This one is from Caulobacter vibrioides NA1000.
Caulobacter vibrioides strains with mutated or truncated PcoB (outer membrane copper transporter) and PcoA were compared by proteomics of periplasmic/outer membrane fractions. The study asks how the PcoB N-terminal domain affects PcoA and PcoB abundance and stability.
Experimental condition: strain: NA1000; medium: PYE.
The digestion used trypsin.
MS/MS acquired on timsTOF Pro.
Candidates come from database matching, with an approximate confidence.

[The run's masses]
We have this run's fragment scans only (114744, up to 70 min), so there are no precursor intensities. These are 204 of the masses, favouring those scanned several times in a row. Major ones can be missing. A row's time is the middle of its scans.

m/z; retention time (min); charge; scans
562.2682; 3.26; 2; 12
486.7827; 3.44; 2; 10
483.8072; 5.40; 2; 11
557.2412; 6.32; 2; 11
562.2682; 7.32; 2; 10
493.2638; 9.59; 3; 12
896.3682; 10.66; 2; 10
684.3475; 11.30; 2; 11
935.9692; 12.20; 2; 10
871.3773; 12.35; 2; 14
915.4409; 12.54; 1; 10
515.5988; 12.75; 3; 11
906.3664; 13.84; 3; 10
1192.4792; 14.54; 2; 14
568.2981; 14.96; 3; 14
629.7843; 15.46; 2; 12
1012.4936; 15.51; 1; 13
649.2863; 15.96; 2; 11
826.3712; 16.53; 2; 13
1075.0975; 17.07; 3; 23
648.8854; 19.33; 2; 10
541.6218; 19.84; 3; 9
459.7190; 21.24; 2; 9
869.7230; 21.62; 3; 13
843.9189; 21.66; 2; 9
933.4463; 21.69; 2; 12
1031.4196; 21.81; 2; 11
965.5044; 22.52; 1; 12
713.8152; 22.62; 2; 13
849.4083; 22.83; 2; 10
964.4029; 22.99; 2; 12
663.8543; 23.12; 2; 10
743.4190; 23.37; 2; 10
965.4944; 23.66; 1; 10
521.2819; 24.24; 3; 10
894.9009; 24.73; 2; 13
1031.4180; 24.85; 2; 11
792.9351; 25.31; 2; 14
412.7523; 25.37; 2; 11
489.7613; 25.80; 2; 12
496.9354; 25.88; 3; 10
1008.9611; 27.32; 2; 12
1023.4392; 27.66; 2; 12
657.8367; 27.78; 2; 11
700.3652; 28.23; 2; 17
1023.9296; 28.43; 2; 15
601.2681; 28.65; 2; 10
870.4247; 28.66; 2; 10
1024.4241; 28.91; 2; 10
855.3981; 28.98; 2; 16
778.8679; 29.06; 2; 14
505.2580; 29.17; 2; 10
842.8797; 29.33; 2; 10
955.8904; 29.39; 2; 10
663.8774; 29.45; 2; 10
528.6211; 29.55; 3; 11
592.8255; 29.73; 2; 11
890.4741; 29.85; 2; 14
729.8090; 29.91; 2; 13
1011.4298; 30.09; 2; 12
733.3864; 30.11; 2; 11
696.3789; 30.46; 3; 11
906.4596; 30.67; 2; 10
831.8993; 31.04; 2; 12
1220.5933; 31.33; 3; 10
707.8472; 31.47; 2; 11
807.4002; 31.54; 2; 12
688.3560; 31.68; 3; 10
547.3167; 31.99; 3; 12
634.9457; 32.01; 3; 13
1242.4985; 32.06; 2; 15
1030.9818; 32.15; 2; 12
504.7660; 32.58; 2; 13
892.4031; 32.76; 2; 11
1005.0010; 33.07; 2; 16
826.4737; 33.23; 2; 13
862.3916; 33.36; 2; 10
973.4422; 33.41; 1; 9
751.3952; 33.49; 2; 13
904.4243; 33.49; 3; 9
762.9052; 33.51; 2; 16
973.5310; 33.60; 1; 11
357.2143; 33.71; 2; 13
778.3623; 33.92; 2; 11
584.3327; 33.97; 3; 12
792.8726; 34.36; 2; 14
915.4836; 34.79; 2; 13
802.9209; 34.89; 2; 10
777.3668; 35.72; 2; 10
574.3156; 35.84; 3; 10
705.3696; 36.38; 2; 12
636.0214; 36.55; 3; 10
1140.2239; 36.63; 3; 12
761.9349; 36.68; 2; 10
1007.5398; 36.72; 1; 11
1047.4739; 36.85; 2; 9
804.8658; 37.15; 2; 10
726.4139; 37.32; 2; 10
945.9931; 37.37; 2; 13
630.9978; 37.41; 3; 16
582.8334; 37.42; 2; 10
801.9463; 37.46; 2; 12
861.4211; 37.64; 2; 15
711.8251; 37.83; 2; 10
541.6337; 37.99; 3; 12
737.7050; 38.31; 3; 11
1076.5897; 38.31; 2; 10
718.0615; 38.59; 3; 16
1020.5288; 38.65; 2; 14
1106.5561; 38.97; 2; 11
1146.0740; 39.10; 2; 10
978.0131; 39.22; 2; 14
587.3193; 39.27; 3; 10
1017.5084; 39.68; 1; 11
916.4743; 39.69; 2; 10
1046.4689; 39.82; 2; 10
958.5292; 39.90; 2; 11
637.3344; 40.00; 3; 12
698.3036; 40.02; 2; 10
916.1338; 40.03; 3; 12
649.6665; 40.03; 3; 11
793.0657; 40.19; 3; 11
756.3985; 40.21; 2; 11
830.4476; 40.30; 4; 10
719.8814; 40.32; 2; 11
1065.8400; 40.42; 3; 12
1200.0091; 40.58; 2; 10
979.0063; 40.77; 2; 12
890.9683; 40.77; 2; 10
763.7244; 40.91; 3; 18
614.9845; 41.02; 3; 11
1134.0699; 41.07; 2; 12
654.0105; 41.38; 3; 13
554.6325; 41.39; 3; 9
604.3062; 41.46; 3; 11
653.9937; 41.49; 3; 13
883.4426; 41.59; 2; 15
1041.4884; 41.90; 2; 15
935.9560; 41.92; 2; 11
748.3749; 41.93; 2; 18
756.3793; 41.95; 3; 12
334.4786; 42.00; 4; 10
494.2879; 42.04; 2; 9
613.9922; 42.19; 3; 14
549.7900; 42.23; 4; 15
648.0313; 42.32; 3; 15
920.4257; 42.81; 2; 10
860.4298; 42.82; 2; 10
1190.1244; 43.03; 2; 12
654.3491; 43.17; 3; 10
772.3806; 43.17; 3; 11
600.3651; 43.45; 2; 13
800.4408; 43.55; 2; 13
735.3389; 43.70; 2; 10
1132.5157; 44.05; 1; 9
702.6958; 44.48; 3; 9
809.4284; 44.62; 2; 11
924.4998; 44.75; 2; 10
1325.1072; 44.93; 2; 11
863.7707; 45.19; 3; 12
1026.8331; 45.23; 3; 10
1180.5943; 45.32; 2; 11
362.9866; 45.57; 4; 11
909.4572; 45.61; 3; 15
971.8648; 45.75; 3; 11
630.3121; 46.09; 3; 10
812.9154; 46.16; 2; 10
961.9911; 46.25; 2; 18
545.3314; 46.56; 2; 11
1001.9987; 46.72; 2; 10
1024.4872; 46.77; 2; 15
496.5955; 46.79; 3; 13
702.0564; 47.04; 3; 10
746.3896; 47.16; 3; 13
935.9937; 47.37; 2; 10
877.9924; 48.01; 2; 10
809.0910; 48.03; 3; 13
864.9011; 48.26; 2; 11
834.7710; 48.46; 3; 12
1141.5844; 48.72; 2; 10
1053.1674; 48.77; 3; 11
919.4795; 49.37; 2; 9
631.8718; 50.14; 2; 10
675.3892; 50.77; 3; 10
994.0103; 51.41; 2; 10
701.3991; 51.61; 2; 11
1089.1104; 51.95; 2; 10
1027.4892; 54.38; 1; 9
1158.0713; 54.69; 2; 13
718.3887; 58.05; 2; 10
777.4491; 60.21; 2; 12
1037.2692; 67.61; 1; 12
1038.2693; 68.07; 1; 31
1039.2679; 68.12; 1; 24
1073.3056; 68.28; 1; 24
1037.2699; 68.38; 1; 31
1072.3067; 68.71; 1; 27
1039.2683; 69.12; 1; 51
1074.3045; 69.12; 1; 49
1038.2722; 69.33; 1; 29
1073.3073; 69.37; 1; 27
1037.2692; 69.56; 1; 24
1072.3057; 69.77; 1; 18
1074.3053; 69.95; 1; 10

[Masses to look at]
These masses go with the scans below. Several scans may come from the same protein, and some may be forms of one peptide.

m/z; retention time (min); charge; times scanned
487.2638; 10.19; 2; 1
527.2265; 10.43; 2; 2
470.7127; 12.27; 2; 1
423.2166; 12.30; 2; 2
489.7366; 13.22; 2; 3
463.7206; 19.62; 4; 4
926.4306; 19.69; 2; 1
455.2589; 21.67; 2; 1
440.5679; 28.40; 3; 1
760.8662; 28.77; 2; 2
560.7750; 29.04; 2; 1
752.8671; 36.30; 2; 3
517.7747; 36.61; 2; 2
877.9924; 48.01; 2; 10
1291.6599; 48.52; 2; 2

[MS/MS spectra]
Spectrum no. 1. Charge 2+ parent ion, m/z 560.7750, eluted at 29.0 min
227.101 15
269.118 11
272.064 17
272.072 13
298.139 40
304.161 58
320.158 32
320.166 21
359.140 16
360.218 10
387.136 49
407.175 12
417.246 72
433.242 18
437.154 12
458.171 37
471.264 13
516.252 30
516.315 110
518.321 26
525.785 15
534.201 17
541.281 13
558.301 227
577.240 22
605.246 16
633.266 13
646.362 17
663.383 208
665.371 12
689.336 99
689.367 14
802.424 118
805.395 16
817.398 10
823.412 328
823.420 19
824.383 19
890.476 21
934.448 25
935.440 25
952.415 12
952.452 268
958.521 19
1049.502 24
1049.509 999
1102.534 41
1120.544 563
Best hit: APEC[+57.0215]FVIER - 0.99
Marked peaks: {"304.161": "y2", "417.246": "y3", "516.315": "y4", "663.383": "y5", "823.412": "y6", "952.452": "y7", "1049.509": "y8", "298.139": "b3", "458.171": "b4", "605.246": "b5", "817.398": "b7", "646.362": "y5-NH3", "805.395": "y6-H2O", "934.448": "y7-H2O", "935.440": "y7-NH3", "516.252": "y8-H2O²⁺", "577.240": "a5", "1120.544": "parent", "227.101": "internal PE", "387.136": "internal PEC[+57.0215]", "407.175": "internal C[+57.0215]FV", "534.201": "internal PEC[+57.0215]F", "633.266": "internal PEC[+57.0215]FV"}
Likely also present: YGVLMPNTAR [z=2] - b3 320.158, b4 433.242, y5 558.301, y6 689.336, y7 802.424

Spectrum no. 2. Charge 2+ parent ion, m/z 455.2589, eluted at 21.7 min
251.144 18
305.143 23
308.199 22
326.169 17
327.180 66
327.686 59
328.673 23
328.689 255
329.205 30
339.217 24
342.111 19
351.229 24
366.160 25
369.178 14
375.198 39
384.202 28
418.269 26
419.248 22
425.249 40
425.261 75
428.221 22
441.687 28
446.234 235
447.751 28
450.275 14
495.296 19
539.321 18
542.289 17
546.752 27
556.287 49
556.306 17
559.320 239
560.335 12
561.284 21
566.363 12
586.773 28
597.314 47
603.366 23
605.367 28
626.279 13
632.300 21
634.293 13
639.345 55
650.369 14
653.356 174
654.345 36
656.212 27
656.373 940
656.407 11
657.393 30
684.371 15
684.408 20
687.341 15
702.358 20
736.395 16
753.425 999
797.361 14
Best hit: GVPPIAAER - 0.99
Marked peaks: {"375.198": "y3", "446.234": "y4", "559.320": "y5", "656.373": "y6", "328.689": "y6²⁺", "753.425": "y7", "428.221": "y4-H2O", "542.289": "y5-NH3", "639.345": "y6-NH3", "736.395": "y7-NH3", "308.199": "internal PPI"}

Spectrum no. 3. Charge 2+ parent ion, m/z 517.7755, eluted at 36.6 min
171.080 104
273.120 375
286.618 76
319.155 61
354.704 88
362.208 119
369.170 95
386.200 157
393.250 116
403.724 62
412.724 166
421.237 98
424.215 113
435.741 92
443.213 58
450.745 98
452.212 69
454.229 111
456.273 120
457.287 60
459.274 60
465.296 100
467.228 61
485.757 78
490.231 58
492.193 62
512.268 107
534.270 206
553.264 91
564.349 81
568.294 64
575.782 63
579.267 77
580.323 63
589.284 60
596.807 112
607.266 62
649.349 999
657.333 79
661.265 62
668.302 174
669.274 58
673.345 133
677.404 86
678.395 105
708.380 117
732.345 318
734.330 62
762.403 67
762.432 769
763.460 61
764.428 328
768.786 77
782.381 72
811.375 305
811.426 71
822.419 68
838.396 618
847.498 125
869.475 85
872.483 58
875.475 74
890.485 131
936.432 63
Best hit: SGQLMRPVF - 0.98
Marked peaks: {"362.208": "y3", "649.349": "y5", "762.432": "y6", "890.485": "y7", "273.120": "b3", "386.200": "b4", "673.345": "b6", "869.475": "b8"}

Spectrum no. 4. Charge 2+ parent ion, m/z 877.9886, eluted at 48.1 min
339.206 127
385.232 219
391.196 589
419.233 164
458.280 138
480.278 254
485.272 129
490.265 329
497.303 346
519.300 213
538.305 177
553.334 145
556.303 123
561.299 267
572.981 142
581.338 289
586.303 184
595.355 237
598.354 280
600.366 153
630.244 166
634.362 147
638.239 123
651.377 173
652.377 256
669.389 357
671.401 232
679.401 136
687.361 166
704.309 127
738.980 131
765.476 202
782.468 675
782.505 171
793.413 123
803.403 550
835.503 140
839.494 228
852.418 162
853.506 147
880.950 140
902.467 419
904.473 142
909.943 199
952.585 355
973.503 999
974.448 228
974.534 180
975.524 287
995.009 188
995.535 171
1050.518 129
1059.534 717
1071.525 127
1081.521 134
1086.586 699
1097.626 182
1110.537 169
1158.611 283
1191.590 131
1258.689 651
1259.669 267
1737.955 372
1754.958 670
Best hit: GIVNLTALAVNQAVSER - 0.99
Marked peaks: {"391.196": "y3", "490.265": "y4", "561.299": "y5", "803.403": "y7", "902.467": "y8", "973.503": "y9", "1086.586": "y10", "1258.689": "y12", "497.303": "b5", "598.354": "b6", "669.389": "b7", "782.468": "b8", "853.506": "b9", "952.585": "b10", "480.278": "b5-NH3", "581.338": "b6-NH3", "651.377": "b7-H2O", "652.377": "b7-NH3", "835.503": "b9-H2O"}

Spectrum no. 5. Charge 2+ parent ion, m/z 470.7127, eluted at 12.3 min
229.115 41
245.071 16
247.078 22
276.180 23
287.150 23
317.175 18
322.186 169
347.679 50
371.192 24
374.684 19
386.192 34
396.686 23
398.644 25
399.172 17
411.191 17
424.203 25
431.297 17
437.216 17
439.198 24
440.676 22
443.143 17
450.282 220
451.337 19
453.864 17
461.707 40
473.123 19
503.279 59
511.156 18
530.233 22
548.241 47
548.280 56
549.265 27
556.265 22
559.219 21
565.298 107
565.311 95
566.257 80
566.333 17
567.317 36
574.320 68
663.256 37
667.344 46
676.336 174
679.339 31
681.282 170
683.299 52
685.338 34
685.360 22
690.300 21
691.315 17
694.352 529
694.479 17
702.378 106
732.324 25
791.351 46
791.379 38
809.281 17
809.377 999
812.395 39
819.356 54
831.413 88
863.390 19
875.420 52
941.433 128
Best hit: MDEDFRK - 0.95
Marked peaks: {"450.282": "y3", "565.311": "y4", "694.352": "y5", "347.679": "y5²⁺", "809.377": "y6", "247.078": "b2", "548.280": "y4-NH3", "676.336": "y5-H2O", "461.707": "parent-H2O²⁺"}

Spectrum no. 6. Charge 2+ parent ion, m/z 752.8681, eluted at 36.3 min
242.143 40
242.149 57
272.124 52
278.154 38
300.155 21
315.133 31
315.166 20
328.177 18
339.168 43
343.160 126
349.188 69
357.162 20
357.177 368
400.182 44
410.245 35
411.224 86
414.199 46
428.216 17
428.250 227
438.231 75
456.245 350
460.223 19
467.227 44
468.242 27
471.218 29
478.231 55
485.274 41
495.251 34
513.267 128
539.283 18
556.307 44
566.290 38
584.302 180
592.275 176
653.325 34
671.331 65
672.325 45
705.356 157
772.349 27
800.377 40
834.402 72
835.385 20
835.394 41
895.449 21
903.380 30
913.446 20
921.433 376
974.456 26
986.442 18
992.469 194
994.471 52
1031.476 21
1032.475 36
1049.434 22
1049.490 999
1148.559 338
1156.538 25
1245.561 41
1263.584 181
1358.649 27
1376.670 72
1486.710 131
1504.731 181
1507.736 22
Best hit: GALDVGASEINEAMK - 0.99
Marked peaks: {"278.154": "y2", "349.188": "y3", "478.231": "y4", "592.275": "y5", "705.356": "y6", "834.402": "y7", "921.433": "y8", "992.469": "y9", "1049.490": "y10", "1148.559": "y11", "1263.584": "y12", "1376.670": "y13", "242.149": "b3", "357.177": "b4", "456.245": "b5", "513.267": "b6", "584.302": "b7", "671.331": "b8", "800.377": "b9", "1156.538": "b12", "460.223": "y4-H2O", "974.456": "y9-H2O", "1031.476": "y10-H2O", "339.168": "b4-H2O", "438.231": "b5-H2O", "495.251": "b6-H2O", "566.290": "b7-H2O", "653.325": "b8-H2O", "895.449": "b10-H2O", "428.250": "a5", "485.274": "a6", "556.307": "a7", "1504.731": "parent", "272.124": "internal DVG", "300.155": "internal ALD", "315.166": "internal VGAS", "343.160": "internal DVGA", "428.216": "internal INEA"}

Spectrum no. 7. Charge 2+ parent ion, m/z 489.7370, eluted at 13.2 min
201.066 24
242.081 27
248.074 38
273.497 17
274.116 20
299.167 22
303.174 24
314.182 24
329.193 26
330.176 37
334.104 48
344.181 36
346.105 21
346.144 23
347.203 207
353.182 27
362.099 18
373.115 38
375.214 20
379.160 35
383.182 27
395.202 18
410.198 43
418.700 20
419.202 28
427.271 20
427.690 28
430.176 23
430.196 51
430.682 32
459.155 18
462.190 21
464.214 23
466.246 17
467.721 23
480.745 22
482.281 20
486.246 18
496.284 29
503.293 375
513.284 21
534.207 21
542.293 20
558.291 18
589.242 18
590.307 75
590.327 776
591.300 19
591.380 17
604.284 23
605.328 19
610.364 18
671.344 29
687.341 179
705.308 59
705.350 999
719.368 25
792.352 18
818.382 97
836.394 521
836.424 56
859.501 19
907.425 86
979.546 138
Best hit: AAMDSGVATR - 0.99
Marked peaks: {"347.203": "y3", "503.293": "y5", "590.327": "y6", "705.350": "y7", "353.182": "y7²⁺", "836.394": "y8", "418.700": "y8²⁺", "907.425": "y9", "329.193": "y3-H2O", "330.176": "y3-NH3", "687.341": "y7-H2O", "818.382": "y8-H2O", "334.104": "internal MDS"}

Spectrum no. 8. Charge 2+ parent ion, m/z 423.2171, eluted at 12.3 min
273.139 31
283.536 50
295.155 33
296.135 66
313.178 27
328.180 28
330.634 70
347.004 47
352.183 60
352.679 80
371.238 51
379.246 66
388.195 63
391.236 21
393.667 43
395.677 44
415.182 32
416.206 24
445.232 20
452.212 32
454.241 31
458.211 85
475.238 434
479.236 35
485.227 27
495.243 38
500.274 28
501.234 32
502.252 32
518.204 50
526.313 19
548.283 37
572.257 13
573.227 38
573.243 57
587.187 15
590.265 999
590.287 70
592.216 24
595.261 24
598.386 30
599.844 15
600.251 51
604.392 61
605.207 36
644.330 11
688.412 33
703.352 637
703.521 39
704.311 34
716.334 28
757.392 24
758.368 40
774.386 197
Best hit: AALDYHR - 0.99
Marked peaks: {"475.238": "y3", "590.265": "y4", "703.352": "y5", "352.183": "y5²⁺", "774.386": "y6", "295.155": "y2-NH3", "458.211": "y3-NH3", "572.257": "y4-H2O", "573.243": "y4-NH3"}

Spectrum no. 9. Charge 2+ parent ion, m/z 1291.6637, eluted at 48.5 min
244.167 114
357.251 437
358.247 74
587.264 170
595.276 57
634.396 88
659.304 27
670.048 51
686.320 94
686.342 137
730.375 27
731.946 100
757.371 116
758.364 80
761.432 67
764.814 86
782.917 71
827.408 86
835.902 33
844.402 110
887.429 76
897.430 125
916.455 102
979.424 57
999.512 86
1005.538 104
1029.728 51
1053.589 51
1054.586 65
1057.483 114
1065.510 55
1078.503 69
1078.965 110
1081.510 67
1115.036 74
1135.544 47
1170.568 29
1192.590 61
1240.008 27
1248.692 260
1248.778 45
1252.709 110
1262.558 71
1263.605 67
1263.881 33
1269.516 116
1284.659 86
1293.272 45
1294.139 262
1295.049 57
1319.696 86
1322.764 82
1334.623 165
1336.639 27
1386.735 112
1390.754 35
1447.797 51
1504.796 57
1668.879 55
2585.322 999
Best hit: AEASEVVASAYGGAAPVFGSQYIIPK - 0.90
Marked peaks: {"244.167": "y2", "357.251": "y3", "1248.692": "y11", "1390.754": "y13", "1447.797": "y14", "1504.796": "y15", "587.264": "b6", "686.342": "b7", "757.371": "b8", "844.402": "b9", "1078.503": "b11", "1135.544": "b12", "1263.605": "b14", "1334.623": "b15", "897.430": "b10-H2O"}

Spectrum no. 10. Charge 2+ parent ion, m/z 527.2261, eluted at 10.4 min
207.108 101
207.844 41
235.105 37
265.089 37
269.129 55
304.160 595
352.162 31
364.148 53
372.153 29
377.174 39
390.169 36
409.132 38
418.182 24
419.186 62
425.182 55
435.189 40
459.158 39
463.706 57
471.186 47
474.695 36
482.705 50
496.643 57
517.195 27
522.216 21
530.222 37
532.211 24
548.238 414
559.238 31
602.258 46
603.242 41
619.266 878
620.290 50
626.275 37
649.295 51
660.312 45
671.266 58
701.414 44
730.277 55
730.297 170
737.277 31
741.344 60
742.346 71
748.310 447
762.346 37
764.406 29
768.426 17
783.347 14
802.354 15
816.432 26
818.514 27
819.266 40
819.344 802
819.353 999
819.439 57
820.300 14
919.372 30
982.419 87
Best hit: AYAEAEDER - 0.99
Marked peaks: {"304.160": "y2", "419.186": "y3", "548.238": "y4", "619.266": "y5", "748.310": "y6", "819.344": "y7", "982.419": "y8", "235.105": "b2", "435.189": "b4", "530.222": "y4-H2O", "730.297": "y6-H2O", "482.705": "y8-H2O²⁺", "364.148": "internal YAE"}

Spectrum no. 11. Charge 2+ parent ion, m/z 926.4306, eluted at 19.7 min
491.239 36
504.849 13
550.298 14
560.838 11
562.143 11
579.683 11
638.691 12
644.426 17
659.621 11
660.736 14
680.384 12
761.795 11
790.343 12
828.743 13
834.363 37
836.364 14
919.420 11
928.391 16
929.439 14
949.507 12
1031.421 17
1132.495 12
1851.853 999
Best hit: GVVHAGREPDMPDNMAR - 0.60
Marked peaks: {"491.239": "y4", "834.363": "y7", "790.343": "y14-NH3²⁺", "1851.853": "parent"}

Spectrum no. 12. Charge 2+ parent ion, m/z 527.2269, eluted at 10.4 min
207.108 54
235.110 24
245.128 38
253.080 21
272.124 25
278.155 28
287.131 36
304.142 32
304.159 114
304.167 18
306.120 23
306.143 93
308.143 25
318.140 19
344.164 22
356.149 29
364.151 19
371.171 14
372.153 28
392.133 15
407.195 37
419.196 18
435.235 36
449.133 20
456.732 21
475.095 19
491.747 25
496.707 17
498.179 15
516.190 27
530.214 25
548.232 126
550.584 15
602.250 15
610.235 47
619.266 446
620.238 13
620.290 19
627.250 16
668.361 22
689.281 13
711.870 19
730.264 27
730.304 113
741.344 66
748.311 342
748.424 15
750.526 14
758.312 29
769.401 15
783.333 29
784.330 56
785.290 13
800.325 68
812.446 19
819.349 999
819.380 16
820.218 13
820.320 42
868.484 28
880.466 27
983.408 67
The same precursor as scan 10 and at about the same time. Recurring here: scan 10's b2, y2, y3, y4, y5, y6 and y7.
Best hit: AYAEAEDER - 0.99
Marked peaks: {"304.159": "y2", "419.196": "y3", "548.232": "y4", "619.266": "y5", "748.311": "y6", "819.349": "y7", "235.110": "b2", "306.143": "b3", "287.131": "y2-NH3", "530.214": "y4-H2O", "602.250": "y5-NH3", "730.304": "y6-H2O", "278.155": "a3", "272.124": "internal AEA", "364.151": "internal YAE"}

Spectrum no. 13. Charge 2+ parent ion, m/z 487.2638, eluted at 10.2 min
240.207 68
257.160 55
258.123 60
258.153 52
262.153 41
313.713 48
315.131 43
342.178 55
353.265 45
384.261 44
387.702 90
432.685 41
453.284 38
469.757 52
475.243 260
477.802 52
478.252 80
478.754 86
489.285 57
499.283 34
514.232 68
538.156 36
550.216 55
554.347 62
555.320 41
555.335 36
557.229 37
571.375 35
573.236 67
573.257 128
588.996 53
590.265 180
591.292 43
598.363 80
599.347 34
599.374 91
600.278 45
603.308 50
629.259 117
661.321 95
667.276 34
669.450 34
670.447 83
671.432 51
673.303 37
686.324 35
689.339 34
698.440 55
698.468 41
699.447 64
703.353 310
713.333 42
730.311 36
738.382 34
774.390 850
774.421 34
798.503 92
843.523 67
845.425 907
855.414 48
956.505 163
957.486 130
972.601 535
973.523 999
Compared with scan 8, this peptide measures about 128.09 Da heavier. Recurring here: that scan's y3, y4, y5 and y6.
Best hit: KAALDYHR - 0.99
Marked peaks: {"475.243": "y3", "590.265": "y4", "703.353": "y5", "774.390": "y6", "387.702": "y6²⁺", "845.425": "y7", "384.261": "b4", "499.283": "b5", "573.236": "y4-NH3", "686.324": "y5-NH3", "478.252": "parent-H2O²⁺", "478.754": "parent-NH3²⁺", "973.523": "parent"}

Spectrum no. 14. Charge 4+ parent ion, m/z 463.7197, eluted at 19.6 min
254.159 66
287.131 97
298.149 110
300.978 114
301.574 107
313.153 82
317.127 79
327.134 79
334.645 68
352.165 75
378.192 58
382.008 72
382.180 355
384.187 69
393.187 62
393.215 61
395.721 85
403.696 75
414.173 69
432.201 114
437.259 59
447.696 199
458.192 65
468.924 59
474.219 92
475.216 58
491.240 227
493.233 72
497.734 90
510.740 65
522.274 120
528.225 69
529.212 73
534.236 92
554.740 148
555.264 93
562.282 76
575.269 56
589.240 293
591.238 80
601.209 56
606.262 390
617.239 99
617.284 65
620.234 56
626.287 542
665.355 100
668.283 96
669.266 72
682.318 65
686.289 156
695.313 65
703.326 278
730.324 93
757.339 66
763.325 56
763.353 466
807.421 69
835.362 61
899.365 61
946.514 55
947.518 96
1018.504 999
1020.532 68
Best hit: GVVHAGREPDMPDNMAR - 0.90
Marked peaks: {"491.240": "y4", "606.262": "y5", "703.326": "y6", "352.165": "y6²⁺", "730.324": "y13²⁺", "1018.504": "b10", "575.269": "b11²⁺", "474.219": "y4-NH3", "589.240": "y5-NH3", "686.289": "y6-NH3", "317.127": "internal NMA"}

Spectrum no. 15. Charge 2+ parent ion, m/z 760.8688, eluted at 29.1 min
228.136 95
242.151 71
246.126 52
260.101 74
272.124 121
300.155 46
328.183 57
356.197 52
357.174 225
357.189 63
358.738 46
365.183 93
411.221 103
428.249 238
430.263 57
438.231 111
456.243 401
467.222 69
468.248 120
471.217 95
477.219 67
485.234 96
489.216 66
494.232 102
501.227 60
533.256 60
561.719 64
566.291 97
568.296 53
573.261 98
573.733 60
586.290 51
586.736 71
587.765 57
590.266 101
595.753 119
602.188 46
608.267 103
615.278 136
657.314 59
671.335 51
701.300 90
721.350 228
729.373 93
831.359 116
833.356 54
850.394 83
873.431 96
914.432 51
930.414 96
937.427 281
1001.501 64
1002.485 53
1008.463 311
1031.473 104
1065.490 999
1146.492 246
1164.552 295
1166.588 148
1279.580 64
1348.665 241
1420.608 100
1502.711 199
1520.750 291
Compared with scan 6, this peptide measures about 16.00 Da heavier. Recurring here: that scan's b3, b4, b5 and b8. Moved by the same mass: that scan's y3 to 365.183, y4 to 494.232, y5 to 608.267, y6 to 721.350, y7 to 850.394.
Best hit: GALDVGASEINEAM[+15.9949]K - 0.99
Marked peaks: {"365.183": "y3", "494.232": "y4", "608.267": "y5", "721.350": "y6", "850.394": "y7", "937.427": "y8", "1008.463": "y9", "1065.490": "y10", "533.256": "y10²⁺", "1164.552": "y11", "1279.580": "y12", "242.151": "b3", "357.174": "b4", "456.243": "b5", "671.335": "b8", "590.266": "y5-H2O", "833.356": "y7-NH3", "873.431": "y8-CH4SO", "438.231": "b5-H2O", "566.291": "b7-H2O", "428.249": "a5", "228.136": "internal IN", "272.124": "internal DVG", "300.155": "internal ALD", "328.183": "internal LDV"}

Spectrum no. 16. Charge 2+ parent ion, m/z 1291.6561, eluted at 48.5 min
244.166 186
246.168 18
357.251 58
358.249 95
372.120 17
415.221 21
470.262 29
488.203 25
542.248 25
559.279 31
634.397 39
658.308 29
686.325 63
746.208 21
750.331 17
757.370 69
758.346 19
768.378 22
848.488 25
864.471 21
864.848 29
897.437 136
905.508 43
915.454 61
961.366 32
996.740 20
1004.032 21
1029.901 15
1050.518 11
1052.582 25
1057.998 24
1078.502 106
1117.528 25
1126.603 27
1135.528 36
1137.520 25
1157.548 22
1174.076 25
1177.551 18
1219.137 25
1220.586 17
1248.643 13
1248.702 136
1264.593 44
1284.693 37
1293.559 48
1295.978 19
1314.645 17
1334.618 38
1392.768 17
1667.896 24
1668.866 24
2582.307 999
The same precursor as scan 9 and at about the same time. Shared peaks include scan 9's b8, b11, b12, b15, y2, y3 and y11.
Best hit: AEASEVVASAYGGAAPVFGSQYIIPK - 0.90
Marked peaks: {"244.166": "y2", "357.251": "y3", "848.488": "y7", "905.508": "y8", "1052.582": "y9", "1248.702": "y11", "1667.896": "y16", "488.203": "b5", "686.325": "b7", "757.370": "b8", "915.454": "b10", "1078.502": "b11", "1135.528": "b12", "1334.618": "b15", "897.437": "b10-H2O", "1117.528": "b12-H2O", "1050.518": "a11", "2582.307": "parent", "415.221": "internal SEVV"}

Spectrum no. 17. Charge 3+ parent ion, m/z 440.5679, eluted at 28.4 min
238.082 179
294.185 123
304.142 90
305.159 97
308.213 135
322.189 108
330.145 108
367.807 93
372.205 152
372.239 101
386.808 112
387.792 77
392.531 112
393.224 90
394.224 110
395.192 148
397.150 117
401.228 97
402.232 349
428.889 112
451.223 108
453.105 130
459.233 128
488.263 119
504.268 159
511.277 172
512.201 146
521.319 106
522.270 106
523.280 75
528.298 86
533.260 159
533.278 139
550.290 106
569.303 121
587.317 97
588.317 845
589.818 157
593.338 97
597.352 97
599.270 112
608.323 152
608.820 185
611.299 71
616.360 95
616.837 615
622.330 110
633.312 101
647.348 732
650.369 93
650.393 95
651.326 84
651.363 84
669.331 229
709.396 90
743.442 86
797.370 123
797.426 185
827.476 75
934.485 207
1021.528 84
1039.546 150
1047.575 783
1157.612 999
Relative to scan 3, the neutral mass is about 285.15 Da heavier. Shifted by that mass: scan 3's y3 to 647.348 (y5 here), y5 to 934.485 (y7 here), y6 to 1047.575 (y8 here).
Best hit: SGQLMRPVFER - 0.98
Marked peaks: {"451.223": "y3", "550.290": "y4", "647.348": "y5", "402.232": "y6²⁺", "934.485": "y7", "1047.575": "y8", "588.317": "y9²⁺", "616.837": "y10²⁺", "533.278": "y4-NH3", "393.224": "y6-H2O²⁺", "459.233": "y7-NH3²⁺", "1157.612": "y9-H2O", "608.323": "y10-NH3²⁺", "401.228": "internal LMR", "608.820": "y10-NH3²⁺+i"}

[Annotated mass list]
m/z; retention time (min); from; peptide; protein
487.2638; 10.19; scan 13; KAALDYHR; NADP-dependent malic enzyme (A0A0H3CCV7)
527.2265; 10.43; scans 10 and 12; AYAEAEDER; NADP-dependent malic enzyme (A0A0H3CCV7)
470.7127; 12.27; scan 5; MDEDFRK; NADP-dependent malic enzyme (A0A0H3CCV7)
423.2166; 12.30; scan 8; AALDYHR; NADP-dependent malic enzyme (A0A0H3CCV7)
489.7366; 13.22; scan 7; AAMDSGVATR; NADP-dependent malic enzyme (A0A0H3CCV7)
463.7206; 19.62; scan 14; GVVHAGREPDMPDNMAR; NADP-dependent malic enzyme (A0A0H3CCV7)
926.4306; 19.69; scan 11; GVVHAGREPDMPDNMAR (uncertain); NADP-dependent malic enzyme (A0A0H3CCV7), if the peptide is right
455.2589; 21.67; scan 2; GVPPIAAER; NADP-dependent malic enzyme (A0A0H3CCV7)
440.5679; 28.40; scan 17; SGQLMRPVFER; NADP-dependent malic enzyme (A0A0H3CCV7)
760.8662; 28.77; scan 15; GALDVGASEINEAM[+15.9949]K; NADP-dependent malic enzyme (A0A0H3CCV7)
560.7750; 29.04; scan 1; APEC[+57.0215]FVIER; NADP-dependent malic enzyme (A0A0H3CCV7)
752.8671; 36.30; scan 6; GALDVGASEINEAMK; NADP-dependent malic enzyme (A0A0H3CCV7)
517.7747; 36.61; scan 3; SGQLMRPVF; NADP-dependent malic enzyme (A0A0H3CCV7)
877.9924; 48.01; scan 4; GIVNLTALAVNQAVSER; NADP-dependent malic enzyme (A0A0H3CCV7)
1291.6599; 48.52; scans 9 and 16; AEASEVVASAYGGAAPVFGSQYIIPK; NADP-dependent malic enzyme (A0A0H3CCV7)

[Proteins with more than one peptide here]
- Scans 1, 2, 3, 4, 5, 6, 7, 8, 9, 10, 12, 13, 14, 15, 16 and 17: 13 peptides of NADP-dependent malic enzyme (CCNA_02704, A0A0H3CCV7). These scans cover residues 1-14, 140-148, 223-239, 329-343, 356-381, 398-407, 426-436, 445-453, 520-528 and 739-755 of its 758 residues. Scan 11 may belong here too.